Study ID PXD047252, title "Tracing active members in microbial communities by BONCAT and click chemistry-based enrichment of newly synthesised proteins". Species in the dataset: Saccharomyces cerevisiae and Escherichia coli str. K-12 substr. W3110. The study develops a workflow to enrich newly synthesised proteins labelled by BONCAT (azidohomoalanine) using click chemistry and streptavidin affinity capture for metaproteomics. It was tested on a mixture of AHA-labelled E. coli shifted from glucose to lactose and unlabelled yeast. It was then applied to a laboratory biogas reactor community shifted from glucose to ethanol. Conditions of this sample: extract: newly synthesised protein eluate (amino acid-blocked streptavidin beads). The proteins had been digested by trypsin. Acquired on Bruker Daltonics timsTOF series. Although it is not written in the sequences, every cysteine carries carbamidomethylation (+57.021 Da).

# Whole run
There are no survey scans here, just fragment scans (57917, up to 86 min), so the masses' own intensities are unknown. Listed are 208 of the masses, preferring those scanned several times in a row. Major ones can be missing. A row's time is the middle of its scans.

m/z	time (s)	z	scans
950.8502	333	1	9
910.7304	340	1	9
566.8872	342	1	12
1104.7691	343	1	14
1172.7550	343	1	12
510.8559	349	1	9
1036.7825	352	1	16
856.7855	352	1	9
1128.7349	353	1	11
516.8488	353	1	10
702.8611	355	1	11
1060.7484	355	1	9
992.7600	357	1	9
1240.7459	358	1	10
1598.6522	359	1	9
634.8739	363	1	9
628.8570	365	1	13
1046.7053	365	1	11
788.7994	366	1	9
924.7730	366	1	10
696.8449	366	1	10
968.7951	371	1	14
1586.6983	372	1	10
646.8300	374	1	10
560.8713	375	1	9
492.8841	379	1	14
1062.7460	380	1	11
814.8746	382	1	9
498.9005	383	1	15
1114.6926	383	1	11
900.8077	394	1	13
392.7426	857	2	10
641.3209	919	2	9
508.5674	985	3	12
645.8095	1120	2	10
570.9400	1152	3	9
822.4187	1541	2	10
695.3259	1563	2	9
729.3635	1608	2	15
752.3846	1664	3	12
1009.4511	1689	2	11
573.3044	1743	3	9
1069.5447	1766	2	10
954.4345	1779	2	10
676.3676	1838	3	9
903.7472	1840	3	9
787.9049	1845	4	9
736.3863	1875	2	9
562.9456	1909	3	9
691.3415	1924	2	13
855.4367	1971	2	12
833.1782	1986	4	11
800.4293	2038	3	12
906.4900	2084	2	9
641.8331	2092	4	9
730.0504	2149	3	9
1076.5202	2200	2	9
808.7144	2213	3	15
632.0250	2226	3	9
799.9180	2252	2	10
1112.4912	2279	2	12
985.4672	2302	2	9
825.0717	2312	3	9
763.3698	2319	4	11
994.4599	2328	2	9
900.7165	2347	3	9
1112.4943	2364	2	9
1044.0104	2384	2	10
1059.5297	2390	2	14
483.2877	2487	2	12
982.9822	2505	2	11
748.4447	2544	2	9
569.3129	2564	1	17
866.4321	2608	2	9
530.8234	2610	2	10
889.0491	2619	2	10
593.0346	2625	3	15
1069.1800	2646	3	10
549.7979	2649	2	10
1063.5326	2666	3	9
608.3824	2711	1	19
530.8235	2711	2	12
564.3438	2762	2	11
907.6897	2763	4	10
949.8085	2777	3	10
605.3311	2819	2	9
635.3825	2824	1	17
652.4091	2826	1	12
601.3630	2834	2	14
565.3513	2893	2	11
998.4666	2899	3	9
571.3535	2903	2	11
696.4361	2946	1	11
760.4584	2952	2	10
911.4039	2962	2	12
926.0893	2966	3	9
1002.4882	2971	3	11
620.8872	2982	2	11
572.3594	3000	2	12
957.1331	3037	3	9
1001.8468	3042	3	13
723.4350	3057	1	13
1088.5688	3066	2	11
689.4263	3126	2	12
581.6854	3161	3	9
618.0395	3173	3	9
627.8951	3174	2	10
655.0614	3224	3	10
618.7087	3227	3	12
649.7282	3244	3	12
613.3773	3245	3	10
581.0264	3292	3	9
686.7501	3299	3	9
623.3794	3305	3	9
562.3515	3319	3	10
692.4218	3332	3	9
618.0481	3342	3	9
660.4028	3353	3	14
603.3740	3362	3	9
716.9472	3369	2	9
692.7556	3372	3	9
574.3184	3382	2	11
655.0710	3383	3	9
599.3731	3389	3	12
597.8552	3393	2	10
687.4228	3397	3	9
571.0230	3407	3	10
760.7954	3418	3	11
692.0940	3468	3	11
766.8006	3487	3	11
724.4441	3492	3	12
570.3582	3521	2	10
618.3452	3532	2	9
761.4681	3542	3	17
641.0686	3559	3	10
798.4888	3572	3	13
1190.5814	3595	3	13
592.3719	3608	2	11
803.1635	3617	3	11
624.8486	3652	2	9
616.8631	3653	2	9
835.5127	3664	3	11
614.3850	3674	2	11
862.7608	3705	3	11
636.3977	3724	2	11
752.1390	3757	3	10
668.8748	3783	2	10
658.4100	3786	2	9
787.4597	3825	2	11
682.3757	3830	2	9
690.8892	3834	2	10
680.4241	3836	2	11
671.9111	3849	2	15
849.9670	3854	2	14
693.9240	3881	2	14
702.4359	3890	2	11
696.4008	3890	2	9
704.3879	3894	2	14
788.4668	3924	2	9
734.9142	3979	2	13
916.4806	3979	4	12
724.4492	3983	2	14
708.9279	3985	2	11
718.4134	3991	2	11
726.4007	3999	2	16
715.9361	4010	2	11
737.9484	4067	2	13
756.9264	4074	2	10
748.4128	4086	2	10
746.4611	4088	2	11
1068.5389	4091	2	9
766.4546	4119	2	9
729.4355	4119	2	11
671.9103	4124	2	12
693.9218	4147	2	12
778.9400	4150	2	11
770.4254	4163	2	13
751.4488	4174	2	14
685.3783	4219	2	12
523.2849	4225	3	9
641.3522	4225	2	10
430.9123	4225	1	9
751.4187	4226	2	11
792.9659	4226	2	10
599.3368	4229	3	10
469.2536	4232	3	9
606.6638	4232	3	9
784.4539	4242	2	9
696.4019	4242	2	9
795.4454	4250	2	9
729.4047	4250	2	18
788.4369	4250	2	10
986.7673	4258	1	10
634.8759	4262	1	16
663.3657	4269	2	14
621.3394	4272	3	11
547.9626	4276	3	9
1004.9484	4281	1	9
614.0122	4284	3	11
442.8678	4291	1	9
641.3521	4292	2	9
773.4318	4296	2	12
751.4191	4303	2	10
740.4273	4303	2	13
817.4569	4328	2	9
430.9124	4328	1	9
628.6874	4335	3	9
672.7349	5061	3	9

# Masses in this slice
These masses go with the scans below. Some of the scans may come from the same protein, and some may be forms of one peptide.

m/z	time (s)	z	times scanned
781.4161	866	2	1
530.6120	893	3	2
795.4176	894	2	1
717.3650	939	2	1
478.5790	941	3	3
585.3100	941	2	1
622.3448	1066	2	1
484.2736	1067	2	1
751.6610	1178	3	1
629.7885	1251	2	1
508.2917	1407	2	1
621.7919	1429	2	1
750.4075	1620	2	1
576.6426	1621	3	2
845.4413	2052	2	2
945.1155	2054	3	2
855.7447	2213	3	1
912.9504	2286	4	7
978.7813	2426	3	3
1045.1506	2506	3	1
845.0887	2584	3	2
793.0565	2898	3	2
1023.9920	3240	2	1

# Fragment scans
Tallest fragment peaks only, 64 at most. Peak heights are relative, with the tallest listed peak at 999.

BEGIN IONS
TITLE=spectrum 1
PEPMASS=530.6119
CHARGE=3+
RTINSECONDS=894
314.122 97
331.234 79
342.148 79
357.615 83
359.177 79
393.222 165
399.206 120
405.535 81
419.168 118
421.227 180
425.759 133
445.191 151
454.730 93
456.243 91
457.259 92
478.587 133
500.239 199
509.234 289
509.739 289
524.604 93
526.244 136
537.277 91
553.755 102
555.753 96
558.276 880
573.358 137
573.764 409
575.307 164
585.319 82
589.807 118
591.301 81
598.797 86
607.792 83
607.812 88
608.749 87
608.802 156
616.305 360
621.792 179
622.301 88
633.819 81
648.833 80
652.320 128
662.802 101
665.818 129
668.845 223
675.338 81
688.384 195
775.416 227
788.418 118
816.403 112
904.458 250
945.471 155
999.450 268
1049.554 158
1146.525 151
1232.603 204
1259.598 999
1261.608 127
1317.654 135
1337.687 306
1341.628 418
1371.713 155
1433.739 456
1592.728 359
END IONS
Candidates: {"RTYHKESDELIAK": "99%"}
Source protein: Triosephosphate isomerase (tpiA, P0A860)
Ion assignments: {"y3": 331.234, "y5": 573.358, "y6": 688.384, "y7": 775.416, "y8": 904.458, "y10^2": 585.319, "y12": 1433.739, "b3": 421.227, "b4": 558.276, "b8^2": 509.234, "b9": 1146.525, "b9^2": 573.764, "b10": 1259.598, "b6-18^2": 399.206, "b8-18": 999.450, "b8-18^2": 500.239, "b10-17^2": 621.792, "a3": 393.222, "p-18^3": 524.604, "internal SDEL": 445.191, "b8^2+i": 509.739}

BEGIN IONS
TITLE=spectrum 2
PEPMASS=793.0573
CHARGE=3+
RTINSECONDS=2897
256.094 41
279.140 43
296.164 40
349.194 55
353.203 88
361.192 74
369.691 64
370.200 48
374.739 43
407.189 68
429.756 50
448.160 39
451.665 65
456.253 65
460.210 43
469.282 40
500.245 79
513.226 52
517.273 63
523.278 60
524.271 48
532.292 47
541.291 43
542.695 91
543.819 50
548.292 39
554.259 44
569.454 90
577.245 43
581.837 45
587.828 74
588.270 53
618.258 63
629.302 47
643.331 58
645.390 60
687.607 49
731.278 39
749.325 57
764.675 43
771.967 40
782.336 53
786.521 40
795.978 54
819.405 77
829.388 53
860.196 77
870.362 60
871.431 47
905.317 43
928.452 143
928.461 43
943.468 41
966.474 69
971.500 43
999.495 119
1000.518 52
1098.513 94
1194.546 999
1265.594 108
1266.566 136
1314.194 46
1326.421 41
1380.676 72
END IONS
Candidates: {"ELAGVAGCAVAIAPPEMYIDMAK": "90%"}
Source protein: Triosephosphate isomerase (tpiA, P0A860)
Ion assignments: {"y3": 349.194, "y10": 1194.546, "y11": 1265.594, "b6": 541.291, "b9": 829.388, "b10": 928.452, "b11": 999.495, "b3-18": 296.164, "b6-18": 523.278, "a11": 971.500, "internal PPEMY": 618.258}

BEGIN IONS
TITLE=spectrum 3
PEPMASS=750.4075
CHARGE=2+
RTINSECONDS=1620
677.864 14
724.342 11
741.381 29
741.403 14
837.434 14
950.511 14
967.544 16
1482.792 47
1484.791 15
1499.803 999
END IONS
Candidates: {"GAQYIIIGHSERR": "60%", "other": "40%"}
Source protein: Triosephosphate isomerase (tpiA, P0A860), if the peptide is right
Ion assignments: {"y6": 741.381, "y8": 967.544, "y6-17": 724.342, "y7-17": 837.434, "y8-17": 950.511, "y11-17^2": 677.864, "p-18^2": 741.403, "p": 1499.803}

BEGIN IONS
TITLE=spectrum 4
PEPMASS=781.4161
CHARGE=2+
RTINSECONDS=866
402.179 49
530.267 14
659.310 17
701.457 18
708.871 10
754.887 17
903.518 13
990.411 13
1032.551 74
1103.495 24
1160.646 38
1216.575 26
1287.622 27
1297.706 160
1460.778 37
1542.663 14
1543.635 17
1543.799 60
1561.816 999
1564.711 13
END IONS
Candidates: {"TYHKESDELIAKK": "99%"}
Source protein: Triosephosphate isomerase (tpiA, P0A860)
Ion assignments: {"y6": 701.457, "y8": 903.518, "y9": 1032.551, "y10": 1160.646, "y11": 1297.706, "y12": 1460.778, "b3": 402.179, "b4": 530.267, "b5": 659.310, "b8": 990.411, "b9": 1103.495, "b10": 1216.575, "b11": 1287.622, "p": 1561.816}

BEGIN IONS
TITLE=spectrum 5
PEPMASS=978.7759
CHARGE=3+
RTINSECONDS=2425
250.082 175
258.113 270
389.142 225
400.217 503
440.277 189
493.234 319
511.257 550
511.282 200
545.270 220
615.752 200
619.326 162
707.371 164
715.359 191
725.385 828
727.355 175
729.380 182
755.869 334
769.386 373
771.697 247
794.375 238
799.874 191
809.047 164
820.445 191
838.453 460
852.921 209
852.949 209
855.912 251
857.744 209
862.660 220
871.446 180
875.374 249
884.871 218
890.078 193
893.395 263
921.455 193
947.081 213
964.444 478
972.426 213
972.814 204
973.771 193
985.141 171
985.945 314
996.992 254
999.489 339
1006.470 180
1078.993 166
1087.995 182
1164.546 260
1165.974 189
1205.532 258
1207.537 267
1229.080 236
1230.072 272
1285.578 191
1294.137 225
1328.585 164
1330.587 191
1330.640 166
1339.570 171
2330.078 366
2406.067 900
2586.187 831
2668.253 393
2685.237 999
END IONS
Candidates: {"EQGLTPVLCIGETEAENEAGKTEEVCA": "90%"}
Source protein: Triosephosphate isomerase (tpiA, P0A860)
Ion assignments: {"y2": 250.082, "y8": 893.395, "y9": 964.444, "y11": 1207.537, "y22": 2406.067, "b2": 258.113, "b7": 725.385, "b8": 838.453, "b22^2": 1164.546, "b23^2": 1229.080, "b24": 2586.187, "b25": 2685.237, "y16-17^2": 875.374, "y25-17^2": 1330.587, "b5-18": 511.257, "b7-18": 707.371, "b8-18": 820.445, "b25-17": 2668.253, "internal QGLT": 400.217}

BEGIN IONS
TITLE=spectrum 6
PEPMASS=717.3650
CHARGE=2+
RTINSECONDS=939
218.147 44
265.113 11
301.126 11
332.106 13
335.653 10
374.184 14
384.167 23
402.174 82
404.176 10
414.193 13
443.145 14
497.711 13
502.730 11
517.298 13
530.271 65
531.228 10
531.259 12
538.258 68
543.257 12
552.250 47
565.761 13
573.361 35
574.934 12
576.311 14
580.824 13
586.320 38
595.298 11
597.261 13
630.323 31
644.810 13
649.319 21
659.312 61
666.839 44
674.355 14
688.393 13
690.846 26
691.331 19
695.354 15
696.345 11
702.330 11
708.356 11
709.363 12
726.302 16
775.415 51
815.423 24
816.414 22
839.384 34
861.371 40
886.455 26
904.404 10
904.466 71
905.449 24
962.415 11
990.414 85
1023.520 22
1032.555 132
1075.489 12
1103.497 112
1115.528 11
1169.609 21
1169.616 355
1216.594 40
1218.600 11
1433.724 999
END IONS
Compared with scan 4, this peptide measures about 128.10 Da lighter. Recurring here: scan 4's b3, b4, b5, b8, b9 and b10. Moved by the same mass: that scan's y6 to 573.361 (y5 here), y8 to 775.415 (y7 here), y9 to 904.466 (y8 here), y10 to 1032.555 (y9 here), y11 to 1169.616 (y10 here).
Candidates: {"TYHKESDELIAK": "99%"}
Source protein: Triosephosphate isomerase (tpiA, P0A860)
Ion assignments: {"y2": 218.147, "y5": 573.361, "y6": 688.393, "y7": 775.415, "y8": 904.466, "y9": 1032.555, "y10": 1169.616, "y11^2": 666.839, "b3": 402.174, "b4": 530.271, "b5": 659.312, "b7": 861.371, "b8": 990.414, "b9": 1103.497, "b9^2": 552.250, "b10": 1216.594, "y8-18": 886.455, "y10-18^2": 576.311, "b3-18": 384.167, "b9-18^2": 543.257, "a3": 374.184, "a8": 962.415, "p-18^2": 708.356, "p": 1433.724, "internal ESD": 332.106}

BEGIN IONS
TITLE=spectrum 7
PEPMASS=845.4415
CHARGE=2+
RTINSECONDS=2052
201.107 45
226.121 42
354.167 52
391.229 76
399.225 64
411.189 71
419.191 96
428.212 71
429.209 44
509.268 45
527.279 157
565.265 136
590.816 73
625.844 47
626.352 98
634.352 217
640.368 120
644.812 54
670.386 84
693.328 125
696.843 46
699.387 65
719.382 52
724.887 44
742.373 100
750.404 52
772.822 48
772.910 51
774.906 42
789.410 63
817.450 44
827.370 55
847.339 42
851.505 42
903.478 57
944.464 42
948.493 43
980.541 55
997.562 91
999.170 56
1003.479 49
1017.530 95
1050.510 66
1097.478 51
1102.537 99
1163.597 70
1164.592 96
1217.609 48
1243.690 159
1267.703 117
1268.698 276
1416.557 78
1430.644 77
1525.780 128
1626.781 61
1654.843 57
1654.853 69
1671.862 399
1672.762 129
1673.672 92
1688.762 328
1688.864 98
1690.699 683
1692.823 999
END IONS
Candidates: {"QIDAVLKTQGAAAFEGA": "85%", "other": "15%"}
Source protein: Triosephosphate isomerase (tpiA, P0A860)
Ion assignments: {"y6": 565.265, "y8": 693.328, "y11": 1050.510, "y12": 1163.597, "b4": 428.212, "b5": 527.279, "b6": 640.368, "b9": 997.562, "b13": 1267.703, "b13^2": 634.352, "y16-17^2": 772.910, "b4-17": 411.189, "b5-18": 509.268, "b8-18": 851.505, "b9-17": 980.541, "b13-17^2": 625.844, "b14-17^2": 699.387, "b15-18": 1525.780, "internal IDAV": 399.225, "internal AAFE": 419.191, "y12+i": 1164.592}

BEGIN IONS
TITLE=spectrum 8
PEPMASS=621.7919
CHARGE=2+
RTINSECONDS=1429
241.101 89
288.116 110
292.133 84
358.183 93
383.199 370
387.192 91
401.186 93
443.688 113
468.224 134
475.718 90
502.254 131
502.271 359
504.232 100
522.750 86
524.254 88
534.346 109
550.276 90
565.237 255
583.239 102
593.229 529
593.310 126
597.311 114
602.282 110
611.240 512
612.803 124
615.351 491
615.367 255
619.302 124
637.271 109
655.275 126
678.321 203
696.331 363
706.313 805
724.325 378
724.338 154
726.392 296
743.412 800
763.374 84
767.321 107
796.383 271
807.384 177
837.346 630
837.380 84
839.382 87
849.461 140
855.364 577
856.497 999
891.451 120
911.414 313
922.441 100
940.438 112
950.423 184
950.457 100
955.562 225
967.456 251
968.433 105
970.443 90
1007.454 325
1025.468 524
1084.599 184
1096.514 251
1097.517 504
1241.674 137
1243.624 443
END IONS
Candidates: {"EAEGSHIMLGAQ": "99%"}
Source protein: Triosephosphate isomerase (tpiA, P0A860)
Ion assignments: {"b6": 611.240, "b7": 724.325, "b8": 855.364, "b10": 1025.468, "b11": 1096.514, "b6-18": 593.229, "b7-18": 706.313, "b8-18": 837.346, "b9-18^2": 475.718, "b10-18": 1007.454, "b10-18^2": 504.232, "a7": 696.331}

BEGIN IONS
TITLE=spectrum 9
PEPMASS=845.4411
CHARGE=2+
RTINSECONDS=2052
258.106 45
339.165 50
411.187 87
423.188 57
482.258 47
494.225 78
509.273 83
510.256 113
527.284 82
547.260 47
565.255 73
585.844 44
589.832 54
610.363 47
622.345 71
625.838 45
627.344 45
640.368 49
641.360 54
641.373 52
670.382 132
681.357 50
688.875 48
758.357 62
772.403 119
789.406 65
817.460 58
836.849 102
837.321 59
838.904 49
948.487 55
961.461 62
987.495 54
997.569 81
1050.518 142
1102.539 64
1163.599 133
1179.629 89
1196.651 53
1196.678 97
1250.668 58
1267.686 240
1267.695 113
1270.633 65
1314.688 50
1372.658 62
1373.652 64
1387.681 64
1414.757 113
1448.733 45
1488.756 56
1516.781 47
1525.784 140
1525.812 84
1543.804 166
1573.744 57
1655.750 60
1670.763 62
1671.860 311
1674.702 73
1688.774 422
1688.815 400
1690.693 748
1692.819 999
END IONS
Same precursor as scan 7 and at about the same time. Shared peaks include scan 7's b5, b6, b9, b13, y6, y11 and y12.
Candidates: {"QIDAVLKTQGAAAFEGA": "99%"}
Source protein: Triosephosphate isomerase (tpiA, P0A860)
Ion assignments: {"y4": 423.188, "y5": 494.225, "y6": 565.255, "y11": 1050.518, "y12": 1163.599, "y15": 1448.733, "b5": 527.284, "b6": 640.368, "b9": 997.569, "b12": 1196.651, "b13": 1267.695, "b14": 1414.757, "b15": 1543.804, "b15^2": 772.403, "y3-18": 258.106, "y6-18": 547.260, "b3-18": 339.165, "b4-17": 411.187, "b5-18": 509.273, "b5-17": 510.256, "b6-18": 622.345, "b12-17": 1179.629, "b12-18^2": 589.832, "b13-17": 1250.668, "b13-17^2": 625.838, "b15-18": 1525.812}

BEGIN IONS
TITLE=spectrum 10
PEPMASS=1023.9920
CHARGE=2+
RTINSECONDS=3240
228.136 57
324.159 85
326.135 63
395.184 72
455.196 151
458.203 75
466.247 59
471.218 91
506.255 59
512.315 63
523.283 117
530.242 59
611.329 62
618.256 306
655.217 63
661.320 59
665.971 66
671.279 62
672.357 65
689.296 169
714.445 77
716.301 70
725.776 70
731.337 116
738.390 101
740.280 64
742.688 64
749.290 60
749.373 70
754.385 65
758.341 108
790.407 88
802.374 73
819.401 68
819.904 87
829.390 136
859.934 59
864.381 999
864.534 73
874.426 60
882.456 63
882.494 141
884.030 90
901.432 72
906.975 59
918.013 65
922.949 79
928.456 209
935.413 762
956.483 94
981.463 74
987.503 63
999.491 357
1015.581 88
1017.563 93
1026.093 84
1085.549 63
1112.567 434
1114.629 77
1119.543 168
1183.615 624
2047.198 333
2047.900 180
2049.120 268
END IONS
Compared with scan 2, the neutral mass is about 330.18 Da lighter. The peaks in common include scan 2's b9, b10 and b11. Shifted by that mass: scan 2's y10 to 864.381 (y7 here), y11 to 935.413 (y8 here).
Candidates: {"ELAGVAGCAVAIAPPEMYID": "85%", "other": "15%"}
Source protein: Triosephosphate isomerase (tpiA, P0A860)
Ion assignments: {"y7": 864.381, "y8": 935.413, "y10": 1119.543, "b8": 758.341, "b9": 829.390, "b10": 928.456, "b11": 999.491, "b12": 1112.567, "b13": 1183.615, "b6-18": 523.283, "b11-18": 981.463, "internal AGV": 228.136, "internal PPEM": 455.196, "internal PPEMY": 618.256}

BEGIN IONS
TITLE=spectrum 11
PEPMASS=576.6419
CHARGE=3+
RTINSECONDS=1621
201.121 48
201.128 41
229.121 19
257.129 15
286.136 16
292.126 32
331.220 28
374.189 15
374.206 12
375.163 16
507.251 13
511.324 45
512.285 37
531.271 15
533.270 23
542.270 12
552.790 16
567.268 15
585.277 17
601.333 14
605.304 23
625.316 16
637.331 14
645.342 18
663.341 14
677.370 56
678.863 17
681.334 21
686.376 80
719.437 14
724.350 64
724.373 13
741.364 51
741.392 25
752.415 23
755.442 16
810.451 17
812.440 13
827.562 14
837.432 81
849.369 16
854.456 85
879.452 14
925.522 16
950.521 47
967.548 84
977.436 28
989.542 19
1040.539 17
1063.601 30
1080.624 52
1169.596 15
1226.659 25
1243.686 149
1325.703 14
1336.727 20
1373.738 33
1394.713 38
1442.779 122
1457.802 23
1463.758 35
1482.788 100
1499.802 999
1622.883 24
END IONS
Candidates: {"DIGAQYIIIGHSERR": "99%"}
Source protein: Triosephosphate isomerase (tpiA, P0A860)
Ion assignments: {"y2": 331.220, "y6": 741.364, "y7": 854.456, "y8": 967.548, "y9": 1080.624, "y10": 1243.686, "y11^2": 686.376, "y12": 1442.779, "y13": 1499.802, "b2": 229.121, "b3": 286.136, "y6-17": 724.350, "y7-17": 837.432, "y8-17": 950.521, "y9-17": 1063.601, "y10-17": 1226.659, "y11-18^2": 677.370, "y13-17": 1482.788, "y13-18^2": 741.392, "a2": 201.121, "internal QY": 292.126}

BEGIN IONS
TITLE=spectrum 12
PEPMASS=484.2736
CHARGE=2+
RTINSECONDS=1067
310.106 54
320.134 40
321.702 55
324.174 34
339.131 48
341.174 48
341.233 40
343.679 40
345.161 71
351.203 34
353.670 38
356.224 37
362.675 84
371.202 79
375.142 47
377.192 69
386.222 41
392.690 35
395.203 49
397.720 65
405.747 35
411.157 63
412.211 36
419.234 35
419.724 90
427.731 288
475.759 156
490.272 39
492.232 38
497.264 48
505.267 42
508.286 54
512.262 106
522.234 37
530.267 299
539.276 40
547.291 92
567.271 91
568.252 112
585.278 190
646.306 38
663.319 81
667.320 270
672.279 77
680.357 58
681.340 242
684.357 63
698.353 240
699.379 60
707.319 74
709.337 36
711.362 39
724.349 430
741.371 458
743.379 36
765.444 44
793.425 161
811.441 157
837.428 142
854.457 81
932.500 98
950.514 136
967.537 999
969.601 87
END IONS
Candidates: {"IIGHSERR": "95%"}
Source protein: Triosephosphate isomerase (tpiA, P0A860) (or a close relative)
Ion assignments: {"y4": 547.291, "y5": 684.357, "y6": 741.371, "y7": 854.457, "y7^2": 427.731, "b5": 508.286, "b7": 793.425, "y4-17": 530.267, "y5-17": 667.320, "y6-17": 724.349, "y6-17^2": 362.675, "y7-17": 837.428, "b5-18": 490.272, "p-17^2": 475.759, "p": 967.537, "internal IGHS": 395.203, "internal GHSE": 411.157}

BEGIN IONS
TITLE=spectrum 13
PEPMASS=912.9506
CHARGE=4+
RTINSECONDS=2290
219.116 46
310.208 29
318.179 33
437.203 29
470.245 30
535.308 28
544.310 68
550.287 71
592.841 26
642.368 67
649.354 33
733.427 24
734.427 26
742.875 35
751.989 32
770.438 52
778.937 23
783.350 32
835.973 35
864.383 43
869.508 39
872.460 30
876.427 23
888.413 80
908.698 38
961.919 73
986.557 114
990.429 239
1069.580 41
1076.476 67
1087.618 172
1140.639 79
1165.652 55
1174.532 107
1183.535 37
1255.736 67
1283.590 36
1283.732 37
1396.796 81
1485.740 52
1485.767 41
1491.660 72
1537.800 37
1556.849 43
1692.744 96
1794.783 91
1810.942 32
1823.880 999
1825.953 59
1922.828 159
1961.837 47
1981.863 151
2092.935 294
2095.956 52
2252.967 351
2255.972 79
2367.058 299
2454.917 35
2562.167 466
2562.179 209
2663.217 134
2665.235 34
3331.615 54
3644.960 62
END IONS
Candidates: {"FAVLKEQGLTPVLCIGETEAENEAGKTEEVCAR": "90%"}
Source protein: Triosephosphate isomerase (tpiA, P0A860)
Ion assignments: {"y7": 864.383, "y15": 1692.744, "y17": 1922.828, "y17^2": 961.919, "y18^2": 990.429, "y19": 2092.935, "y20": 2252.967, "y21^2": 1183.535, "y23": 2562.179, "y24": 2663.217, "y24^3": 888.413, "y30": 3331.615, "b2": 219.116, "b3": 318.179, "b9": 986.557, "b10": 1087.618, "b10^2": 544.310, "b11^2": 592.841, "b12": 1283.732, "b12^2": 642.368, "b13": 1396.796, "b14": 1556.849, "b14^2": 778.937, "y18-18": 1961.837, "y21-18^2": 1174.532, "b10-18^2": 535.308, "a12": 1255.736, "p-17^4": 908.698, "internal PVLC": 470.245}

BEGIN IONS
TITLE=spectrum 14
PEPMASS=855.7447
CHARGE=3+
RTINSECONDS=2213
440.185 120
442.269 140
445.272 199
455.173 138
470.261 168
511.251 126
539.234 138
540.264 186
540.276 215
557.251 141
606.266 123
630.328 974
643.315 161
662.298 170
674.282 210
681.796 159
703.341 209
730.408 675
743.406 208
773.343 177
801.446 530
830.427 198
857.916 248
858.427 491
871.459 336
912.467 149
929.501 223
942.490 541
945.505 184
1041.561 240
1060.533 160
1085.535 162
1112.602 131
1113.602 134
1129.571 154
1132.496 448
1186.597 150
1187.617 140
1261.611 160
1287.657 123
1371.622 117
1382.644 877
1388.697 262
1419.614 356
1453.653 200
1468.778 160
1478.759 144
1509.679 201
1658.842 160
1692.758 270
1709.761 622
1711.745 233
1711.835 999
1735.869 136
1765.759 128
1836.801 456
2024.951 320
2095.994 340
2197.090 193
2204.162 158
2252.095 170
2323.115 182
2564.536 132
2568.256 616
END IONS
Candidates: {"ELAGVAGCAVAIAPPEM(ox)YIDM(ox)AKR": "90%"}
Source protein: Triosephosphate isomerase (tpiA, P0A860)
Ion assignments: {"y7": 912.467, "y11": 1382.644, "y12": 1453.653, "y18": 2024.951, "y19": 2095.994, "y21": 2252.095, "y22": 2323.115, "b5": 470.261, "a5": 442.269}

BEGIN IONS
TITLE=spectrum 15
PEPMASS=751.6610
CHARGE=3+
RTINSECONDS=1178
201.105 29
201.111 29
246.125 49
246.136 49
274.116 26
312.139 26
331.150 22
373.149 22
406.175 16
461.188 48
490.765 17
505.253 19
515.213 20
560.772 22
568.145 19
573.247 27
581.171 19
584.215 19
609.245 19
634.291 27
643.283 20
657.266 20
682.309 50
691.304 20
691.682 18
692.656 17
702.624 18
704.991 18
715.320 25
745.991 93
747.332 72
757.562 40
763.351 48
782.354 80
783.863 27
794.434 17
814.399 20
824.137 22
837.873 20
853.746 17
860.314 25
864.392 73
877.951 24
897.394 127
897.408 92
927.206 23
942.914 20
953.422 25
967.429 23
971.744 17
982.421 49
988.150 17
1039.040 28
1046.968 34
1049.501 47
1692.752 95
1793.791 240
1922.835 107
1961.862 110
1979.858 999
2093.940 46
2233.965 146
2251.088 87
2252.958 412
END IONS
Against scan 13, this peptide measures about 1395.81 Da lighter. Shared peaks include scan 13's y7, y15 and y17.
Candidates: {"CIGETEAENEAGKTEEVCAR": "99%"}
Source protein: Triosephosphate isomerase (tpiA, P0A860)
Ion assignments: {"y4": 505.253, "y5": 634.291, "y6": 763.351, "y7": 864.392, "y9": 1049.501, "y10^2": 560.772, "y12^2": 682.309, "y14^2": 782.354, "y15": 1692.752, "y16": 1793.791, "y16^2": 897.408, "y17": 1922.835, "y18": 1979.858, "y19^2": 1046.968, "b3": 331.150, "y15-18^2": 837.873, "y17-17^2": 953.422, "y18-18": 1961.862, "a2": 246.125, "p-17^3": 745.991, "p": 2252.958}

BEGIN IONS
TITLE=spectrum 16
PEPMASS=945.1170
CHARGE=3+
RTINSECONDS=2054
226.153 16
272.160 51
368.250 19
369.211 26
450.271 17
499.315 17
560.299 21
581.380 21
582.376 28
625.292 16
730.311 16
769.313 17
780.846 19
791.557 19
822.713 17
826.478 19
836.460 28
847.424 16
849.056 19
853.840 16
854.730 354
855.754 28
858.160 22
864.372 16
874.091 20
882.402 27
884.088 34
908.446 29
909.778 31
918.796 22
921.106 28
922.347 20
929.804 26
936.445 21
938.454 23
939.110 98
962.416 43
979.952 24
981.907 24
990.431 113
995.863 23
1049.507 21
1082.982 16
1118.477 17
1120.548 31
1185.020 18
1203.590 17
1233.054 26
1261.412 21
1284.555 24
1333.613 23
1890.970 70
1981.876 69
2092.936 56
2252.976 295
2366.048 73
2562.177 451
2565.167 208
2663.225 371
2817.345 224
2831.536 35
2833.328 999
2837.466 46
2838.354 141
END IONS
Compared with scan 13, the neutral mass is about 815.44 Da lighter. Shared peaks include that scan's y7, y18^2, y19, y20, y23 and y24.
Candidates: {"GLTPVLCIGETEAENEAGKTEEVCAR": "90%"}
Source protein: Triosephosphate isomerase (tpiA, P0A860)
Ion assignments: {"y7": 864.372, "y9": 1049.507, "y10": 1120.548, "y11^2": 625.292, "y18^2": 990.431, "y19": 2092.936, "y20": 2252.976, "y21": 2366.048, "y22^2": 1233.054, "y23": 2562.177, "y23^3": 854.730, "y24": 2663.225, "b3": 272.160, "b4": 369.211, "y18-17^2": 981.907, "y20-17^2": 1118.477, "b5-18": 450.271, "b8-18": 836.460, "p-18^3": 939.110, "p": 2833.328}

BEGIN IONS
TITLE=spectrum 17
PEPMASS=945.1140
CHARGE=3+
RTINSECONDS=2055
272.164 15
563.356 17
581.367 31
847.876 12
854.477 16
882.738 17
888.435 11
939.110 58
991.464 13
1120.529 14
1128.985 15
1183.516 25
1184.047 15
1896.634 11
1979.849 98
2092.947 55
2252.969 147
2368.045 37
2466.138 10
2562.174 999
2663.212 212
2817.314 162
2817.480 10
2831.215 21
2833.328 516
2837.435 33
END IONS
Same precursor as scan 16 and at about the same time. Recurring here: that scan's b3, y10, y19, y20, y23 and y24.
Candidates: {"GLTPVLCIGETEAENEAGKTEEVCAR": "90%"}
Source protein: Triosephosphate isomerase (tpiA, P0A860)
Ion assignments: {"y10": 1120.529, "y18": 1979.849, "y19": 2092.947, "y20": 2252.969, "y21^2": 1183.516, "y23": 2562.174, "y24": 2663.212, "b3": 272.164, "b6": 581.367, "b8": 854.477, "b6-18": 563.356, "p-18^3": 939.110, "p": 2833.328}

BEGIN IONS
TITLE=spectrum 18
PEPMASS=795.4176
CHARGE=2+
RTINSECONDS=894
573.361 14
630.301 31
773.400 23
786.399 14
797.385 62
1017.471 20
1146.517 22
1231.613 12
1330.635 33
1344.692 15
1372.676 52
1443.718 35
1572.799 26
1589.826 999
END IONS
Relative to scan 6, the neutral mass is about 156.11 Da heavier. Recurring here: scan 6's y5. Shifted by that mass, divided by the ion's charge: scan 6's b7 to 1017.471 (b8 here), b8 to 1146.517 (b9 here), b9^2 to 630.301 (b10^2 here), b10 to 1372.676 (b11 here).
Candidates: {"RTYHKESDELIAK": "90%"}
Source protein: Triosephosphate isomerase (tpiA, P0A860)
Ion assignments: {"y5": 573.361, "b8": 1017.471, "b9": 1146.517, "b10^2": 630.301, "b11": 1372.676, "b12": 1443.718, "a11": 1344.692, "p-18^2": 786.399, "p": 1589.826}

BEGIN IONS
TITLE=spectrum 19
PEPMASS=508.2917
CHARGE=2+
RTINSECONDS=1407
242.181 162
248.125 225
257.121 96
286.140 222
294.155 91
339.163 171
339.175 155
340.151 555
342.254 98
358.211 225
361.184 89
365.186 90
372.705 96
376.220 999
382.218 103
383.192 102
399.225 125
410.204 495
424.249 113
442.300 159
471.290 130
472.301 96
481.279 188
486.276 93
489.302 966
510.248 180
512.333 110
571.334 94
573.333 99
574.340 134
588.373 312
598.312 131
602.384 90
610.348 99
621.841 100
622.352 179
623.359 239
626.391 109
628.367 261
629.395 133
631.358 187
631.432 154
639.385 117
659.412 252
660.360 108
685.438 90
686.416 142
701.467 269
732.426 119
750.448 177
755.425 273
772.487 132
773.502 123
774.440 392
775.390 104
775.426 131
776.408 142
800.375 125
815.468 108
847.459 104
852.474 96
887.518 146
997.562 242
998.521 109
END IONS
Relative to scan 9, the neutral mass is about 674.30 Da lighter. Moved by the same mass: that scan's y11 to 376.220 (y3 here), y12 to 489.302 (y4 here), y15 to 774.440 (y7 here).
Candidates: {"QIDAVLKTQ": "99%"}
Source protein: Triosephosphate isomerase (tpiA, P0A860)
Ion assignments: {"y2": 248.125, "y3": 376.220, "y4": 489.302, "y5": 588.373, "y6": 659.412, "y7": 774.440, "y8": 887.518, "y3-18": 358.211, "y4-18": 471.290, "b3-18": 339.163, "b3-17": 340.151, "b4-18": 410.204, "b5-17": 510.248, "b6-18": 622.352, "b7-18": 750.448, "b8-17": 852.474, "internal DAV": 286.140, "internal IDAV": 399.225, "internal VLKT": 442.300}

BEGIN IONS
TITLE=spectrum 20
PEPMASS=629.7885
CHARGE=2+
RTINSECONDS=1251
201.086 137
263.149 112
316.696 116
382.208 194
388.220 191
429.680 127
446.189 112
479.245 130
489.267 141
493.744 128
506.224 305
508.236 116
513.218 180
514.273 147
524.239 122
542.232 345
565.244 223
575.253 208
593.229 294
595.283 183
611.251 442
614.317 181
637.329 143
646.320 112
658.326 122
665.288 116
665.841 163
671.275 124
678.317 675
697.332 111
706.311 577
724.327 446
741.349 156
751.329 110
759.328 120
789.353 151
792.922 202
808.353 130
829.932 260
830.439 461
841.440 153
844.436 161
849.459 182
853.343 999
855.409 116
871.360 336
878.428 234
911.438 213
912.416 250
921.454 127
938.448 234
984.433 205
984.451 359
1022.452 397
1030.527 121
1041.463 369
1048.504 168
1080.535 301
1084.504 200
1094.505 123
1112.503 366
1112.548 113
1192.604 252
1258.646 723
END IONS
Relative to scan 8, this peptide measures about 15.99 Da heavier. Recurring here: that scan's b6 and b7. Moved by the same mass: scan 8's b8 to 871.360, b10 to 1041.463, b11 to 1112.503.
Candidates: {"EAEGSHIM(ox)LGAQ": "99%"}
Source protein: Triosephosphate isomerase (tpiA, P0A860)
Ion assignments: {"y4": 388.220, "b2": 201.086, "b6": 611.251, "b7": 724.327, "b8": 871.360, "b9": 984.451, "b10": 1041.463, "b11": 1112.503, "y8-17": 855.409, "y9-18": 911.438, "y9-17": 912.416, "b6-18": 593.229, "b7-18": 706.311, "b8-18": 853.343, "b11-64": 1048.504, "b11-18": 1094.505, "a11": 1084.504}

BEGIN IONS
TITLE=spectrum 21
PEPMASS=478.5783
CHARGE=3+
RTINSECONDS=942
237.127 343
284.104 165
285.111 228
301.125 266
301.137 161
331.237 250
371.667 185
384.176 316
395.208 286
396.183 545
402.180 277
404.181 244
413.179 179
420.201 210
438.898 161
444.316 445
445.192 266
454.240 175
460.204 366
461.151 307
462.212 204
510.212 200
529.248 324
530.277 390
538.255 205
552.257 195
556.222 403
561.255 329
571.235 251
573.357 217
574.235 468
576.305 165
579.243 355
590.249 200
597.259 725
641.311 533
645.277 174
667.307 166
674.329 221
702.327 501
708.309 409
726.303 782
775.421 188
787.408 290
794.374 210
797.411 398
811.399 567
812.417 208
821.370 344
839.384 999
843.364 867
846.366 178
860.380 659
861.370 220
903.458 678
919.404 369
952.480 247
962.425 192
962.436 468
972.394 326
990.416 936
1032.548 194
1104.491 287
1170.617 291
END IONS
Same neutral mass as scan 6, at another charge and at about the same time. The peaks in common include scan 6's b3, b4, b7, b8, b9^2, y5, y7 and y9.
Candidates: {"TYHKESDELIAK": "99%"}
Source protein: Triosephosphate isomerase (tpiA, P0A860)
Ion assignments: {"y3": 331.237, "y4": 444.316, "y5": 573.357, "y7": 775.421, "y9": 1032.548, "b3": 402.180, "b4": 530.277, "b7": 861.370, "b8": 990.416, "b9^2": 552.257, "y10-18^2": 576.305, "b5-18": 641.311, "b7-18": 843.364, "b8-18": 972.394, "a2": 237.127, "a8": 962.425, "internal SDEL": 445.192, "internal KESD": 460.204, "internal ESDE": 461.151}

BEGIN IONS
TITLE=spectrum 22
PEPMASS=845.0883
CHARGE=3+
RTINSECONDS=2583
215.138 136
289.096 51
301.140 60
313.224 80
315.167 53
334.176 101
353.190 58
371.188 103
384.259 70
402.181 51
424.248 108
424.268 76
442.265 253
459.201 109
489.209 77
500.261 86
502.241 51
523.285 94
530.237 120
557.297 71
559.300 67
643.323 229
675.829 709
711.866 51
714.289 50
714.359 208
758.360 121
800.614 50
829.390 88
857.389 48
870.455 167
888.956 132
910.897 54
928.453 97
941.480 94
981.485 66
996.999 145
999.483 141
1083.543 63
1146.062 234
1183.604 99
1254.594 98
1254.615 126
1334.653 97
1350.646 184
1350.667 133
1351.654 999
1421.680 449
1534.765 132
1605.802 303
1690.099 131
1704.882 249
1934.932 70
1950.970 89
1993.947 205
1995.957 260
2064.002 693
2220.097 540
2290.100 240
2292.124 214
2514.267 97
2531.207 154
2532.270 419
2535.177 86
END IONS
Compared with scan 14, this peptide measures about 31.97 Da lighter. Moved by the same mass: that scan's y11 to 1350.646, y12 to 1421.680, y19 to 2064.002, y21 to 2220.097.
Candidates: {"ELAGVAGCAVAIAPPEMYIDMAKR": "90%"}
Source protein: Triosephosphate isomerase (tpiA, P0A860)
Ion assignments: {"y11": 1350.646, "y11^2": 675.829, "y12": 1421.680, "y13": 1534.765, "y14": 1605.802, "y15": 1704.882, "y18^2": 996.999, "y19": 2064.002, "y21": 2220.097, "y22^2": 1146.062, "b4": 371.188, "b8": 758.360, "b9": 829.390, "b10": 928.453, "b11": 999.483, "b13": 1183.604, "b6-18": 523.285, "b11-18": 981.485, "a2": 215.138, "internal AGC": 289.096, "internal CAVA": 402.181}

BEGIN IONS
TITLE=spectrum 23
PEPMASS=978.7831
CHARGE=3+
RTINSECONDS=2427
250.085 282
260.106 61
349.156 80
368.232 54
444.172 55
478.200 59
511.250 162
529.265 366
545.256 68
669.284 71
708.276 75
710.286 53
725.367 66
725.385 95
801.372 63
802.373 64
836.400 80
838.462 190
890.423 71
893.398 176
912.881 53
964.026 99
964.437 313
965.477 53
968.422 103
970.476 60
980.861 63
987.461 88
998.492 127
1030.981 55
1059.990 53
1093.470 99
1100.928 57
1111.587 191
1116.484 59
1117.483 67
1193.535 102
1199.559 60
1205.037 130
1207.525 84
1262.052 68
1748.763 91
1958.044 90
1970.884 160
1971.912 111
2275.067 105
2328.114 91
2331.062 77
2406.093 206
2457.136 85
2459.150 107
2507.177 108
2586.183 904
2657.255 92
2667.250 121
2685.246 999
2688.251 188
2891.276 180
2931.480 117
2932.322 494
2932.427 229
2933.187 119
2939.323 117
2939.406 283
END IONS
Same precursor as scan 5 and at about the same time. Recurring here: scan 5's b8, b24, b25, y2, y8, y9, y11 and y22.
Candidates: {"EQGLTPVLCIGETEAENEAGKTEEVCA": "99%"}
Source protein: Triosephosphate isomerase (tpiA, P0A860)
Ion assignments: {"y2": 250.085, "y3": 349.156, "y4": 478.200, "y6": 708.276, "y8": 893.398, "y9": 964.437, "y10": 1093.470, "y11": 1207.525, "y22": 2406.093, "y23": 2507.177, "b5": 529.265, "b7": 725.385, "b8": 838.462, "b9": 998.492, "b10": 1111.587, "b18": 1970.884, "b22": 2328.114, "b23": 2457.136, "b24": 2586.183, "b25": 2685.246, "b5-18": 511.250, "b25-18": 2667.250, "a25": 2657.255, "internal VC": 260.106, "internal EAEN": 444.172}

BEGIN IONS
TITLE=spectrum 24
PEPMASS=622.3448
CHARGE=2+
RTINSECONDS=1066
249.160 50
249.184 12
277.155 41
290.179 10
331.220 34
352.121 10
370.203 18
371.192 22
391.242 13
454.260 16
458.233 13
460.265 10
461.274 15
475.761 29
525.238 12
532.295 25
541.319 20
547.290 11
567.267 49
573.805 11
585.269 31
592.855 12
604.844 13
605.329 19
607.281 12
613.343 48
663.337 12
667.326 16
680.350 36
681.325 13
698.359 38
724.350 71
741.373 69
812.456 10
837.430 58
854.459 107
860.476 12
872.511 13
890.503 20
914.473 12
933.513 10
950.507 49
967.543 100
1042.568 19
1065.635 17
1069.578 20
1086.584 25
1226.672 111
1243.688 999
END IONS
Compared with scan 12, this peptide measures about 276.14 Da heavier. The peaks in common include scan 12's y4, y6 and y7. Shifted by that mass: that scan's b7 to 1069.578 (b9 here).
Candidates: {"YIIIGHSERR": "99%"}
Source protein: Triosephosphate isomerase (tpiA, P0A860)
Ion assignments: {"y2": 331.220, "y3": 460.265, "y4": 547.290, "y6": 741.373, "y6^2": 371.192, "y7": 854.459, "y8": 967.543, "b2": 277.155, "b9": 1069.578, "y5-17": 667.326, "y6-17": 724.350, "y7-17": 837.430, "y8-17^2": 475.761, "a2": 249.160, "p-18^2": 613.343, "p": 1243.688}

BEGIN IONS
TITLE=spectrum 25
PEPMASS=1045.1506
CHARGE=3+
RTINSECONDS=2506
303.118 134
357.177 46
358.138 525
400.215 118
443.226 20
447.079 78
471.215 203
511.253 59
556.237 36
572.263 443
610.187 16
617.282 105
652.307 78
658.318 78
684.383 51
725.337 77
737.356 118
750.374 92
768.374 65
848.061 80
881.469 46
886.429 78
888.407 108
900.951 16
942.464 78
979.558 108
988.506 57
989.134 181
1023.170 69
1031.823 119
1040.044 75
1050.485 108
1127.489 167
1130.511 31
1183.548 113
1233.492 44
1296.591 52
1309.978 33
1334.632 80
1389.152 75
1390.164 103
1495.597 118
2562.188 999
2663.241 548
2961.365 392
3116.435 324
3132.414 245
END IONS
Candidates: {"(carb)-EQGLTPVLCIGETEAENEAGKTEEVCAR": "40%", "other": "60%"}
Source protein: Triosephosphate isomerase (tpiA, P0A860), if the peptide is right
Ion assignments: {"y21^2": 1183.548, "y23": 2562.188, "y24": 2663.241, "y27": 2961.365, "b3": 358.138, "b4": 471.215, "b5": 572.263, "b7": 768.374, "b8": 881.469, "y5-17": 617.282, "y16-18^2": 888.407, "b7-18": 750.374, "a4": 443.226, "internal QGLT": 400.215}

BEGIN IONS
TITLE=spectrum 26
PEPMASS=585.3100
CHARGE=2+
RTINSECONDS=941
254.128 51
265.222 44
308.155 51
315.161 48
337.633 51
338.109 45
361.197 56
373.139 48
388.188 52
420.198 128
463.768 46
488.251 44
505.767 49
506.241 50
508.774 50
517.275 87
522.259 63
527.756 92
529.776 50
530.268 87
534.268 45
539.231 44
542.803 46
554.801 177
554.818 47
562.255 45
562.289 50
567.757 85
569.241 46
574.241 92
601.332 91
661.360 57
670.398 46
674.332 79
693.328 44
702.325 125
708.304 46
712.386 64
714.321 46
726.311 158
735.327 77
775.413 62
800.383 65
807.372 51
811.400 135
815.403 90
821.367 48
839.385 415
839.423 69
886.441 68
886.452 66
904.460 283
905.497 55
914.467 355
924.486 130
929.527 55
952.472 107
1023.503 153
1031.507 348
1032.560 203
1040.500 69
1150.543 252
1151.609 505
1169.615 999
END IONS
Against scan 21, this peptide measures about 264.11 Da lighter. The peaks in common include scan 21's y7 and y9. Moved by the same mass, divided by the ion's charge: scan 21's b8 to 726.311 (b6 here), b9^2 to 420.198 (b7^2 here).
Candidates: {"HKESDELIAK": "99%"}
Source protein: Triosephosphate isomerase (tpiA, P0A860)
Ion assignments: {"y7": 775.413, "y8": 904.460, "y9": 1032.560, "b6": 726.311, "b7": 839.385, "b7^2": 420.198, "b8": 952.472, "b9": 1023.503, "y8-18": 886.452, "b6-18": 708.304, "b7-18": 821.367, "p": 1169.615}

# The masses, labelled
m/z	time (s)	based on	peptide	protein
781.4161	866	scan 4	TYHKESDELIAKK	tpiA
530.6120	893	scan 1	RTYHKESDELIAK	tpiA
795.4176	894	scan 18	RTYHKESDELIAK	tpiA
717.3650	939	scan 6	TYHKESDELIAK	tpiA
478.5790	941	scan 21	TYHKESDELIAK	tpiA
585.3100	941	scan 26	HKESDELIAK	tpiA
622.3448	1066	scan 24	YIIIGHSERR	tpiA
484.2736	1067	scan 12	IIGHSERR	tpiA (or a close relative)
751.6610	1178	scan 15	CIGETEAENEAGKTEEVCAR	tpiA
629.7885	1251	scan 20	EAEGSHIM(ox)LGAQ	tpiA
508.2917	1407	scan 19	QIDAVLKTQ	tpiA
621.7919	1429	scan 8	EAEGSHIMLGAQ	tpiA
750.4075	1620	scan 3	GAQYIIIGHSERR (uncertain)	tpiA, if the peptide is right
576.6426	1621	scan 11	DIGAQYIIIGHSERR	tpiA
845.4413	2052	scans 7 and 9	QIDAVLKTQGAAAFEGA	tpiA
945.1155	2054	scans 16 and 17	GLTPVLCIGETEAENEAGKTEEVCAR	tpiA
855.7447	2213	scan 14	ELAGVAGCAVAIAPPEM(ox)YIDM(ox)AKR	tpiA
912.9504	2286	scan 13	FAVLKEQGLTPVLCIGETEAENEAGKTEEVCAR	tpiA
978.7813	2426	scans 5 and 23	EQGLTPVLCIGETEAENEAGKTEEVCA	tpiA
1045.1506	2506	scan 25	(carb)-EQGLTPVLCIGETEAENEAGKTEEVCAR (only a guess)	tpiA, if the peptide is right
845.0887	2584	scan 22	ELAGVAGCAVAIAPPEMYIDMAKR	tpiA
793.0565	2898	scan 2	ELAGVAGCAVAIAPPEMYIDMAK	tpiA
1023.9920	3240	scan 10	ELAGVAGCAVAIAPPEMYID	tpiA

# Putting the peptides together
- Scans 1, 2, 4, 5, 6, 7, 8, 9, 10, 11, 12, 13, 14, 15, 16, 17, 18, 19, 20, 21, 22, 23, 24 and 26: 17 peptides of Triosephosphate isomerase (tpiA, P0A860). These scans cover residues 29-64 and 85-162 of its 255 residues. 1 of the peptides could also come from a close relative. Scans 3 and 25 may belong here too.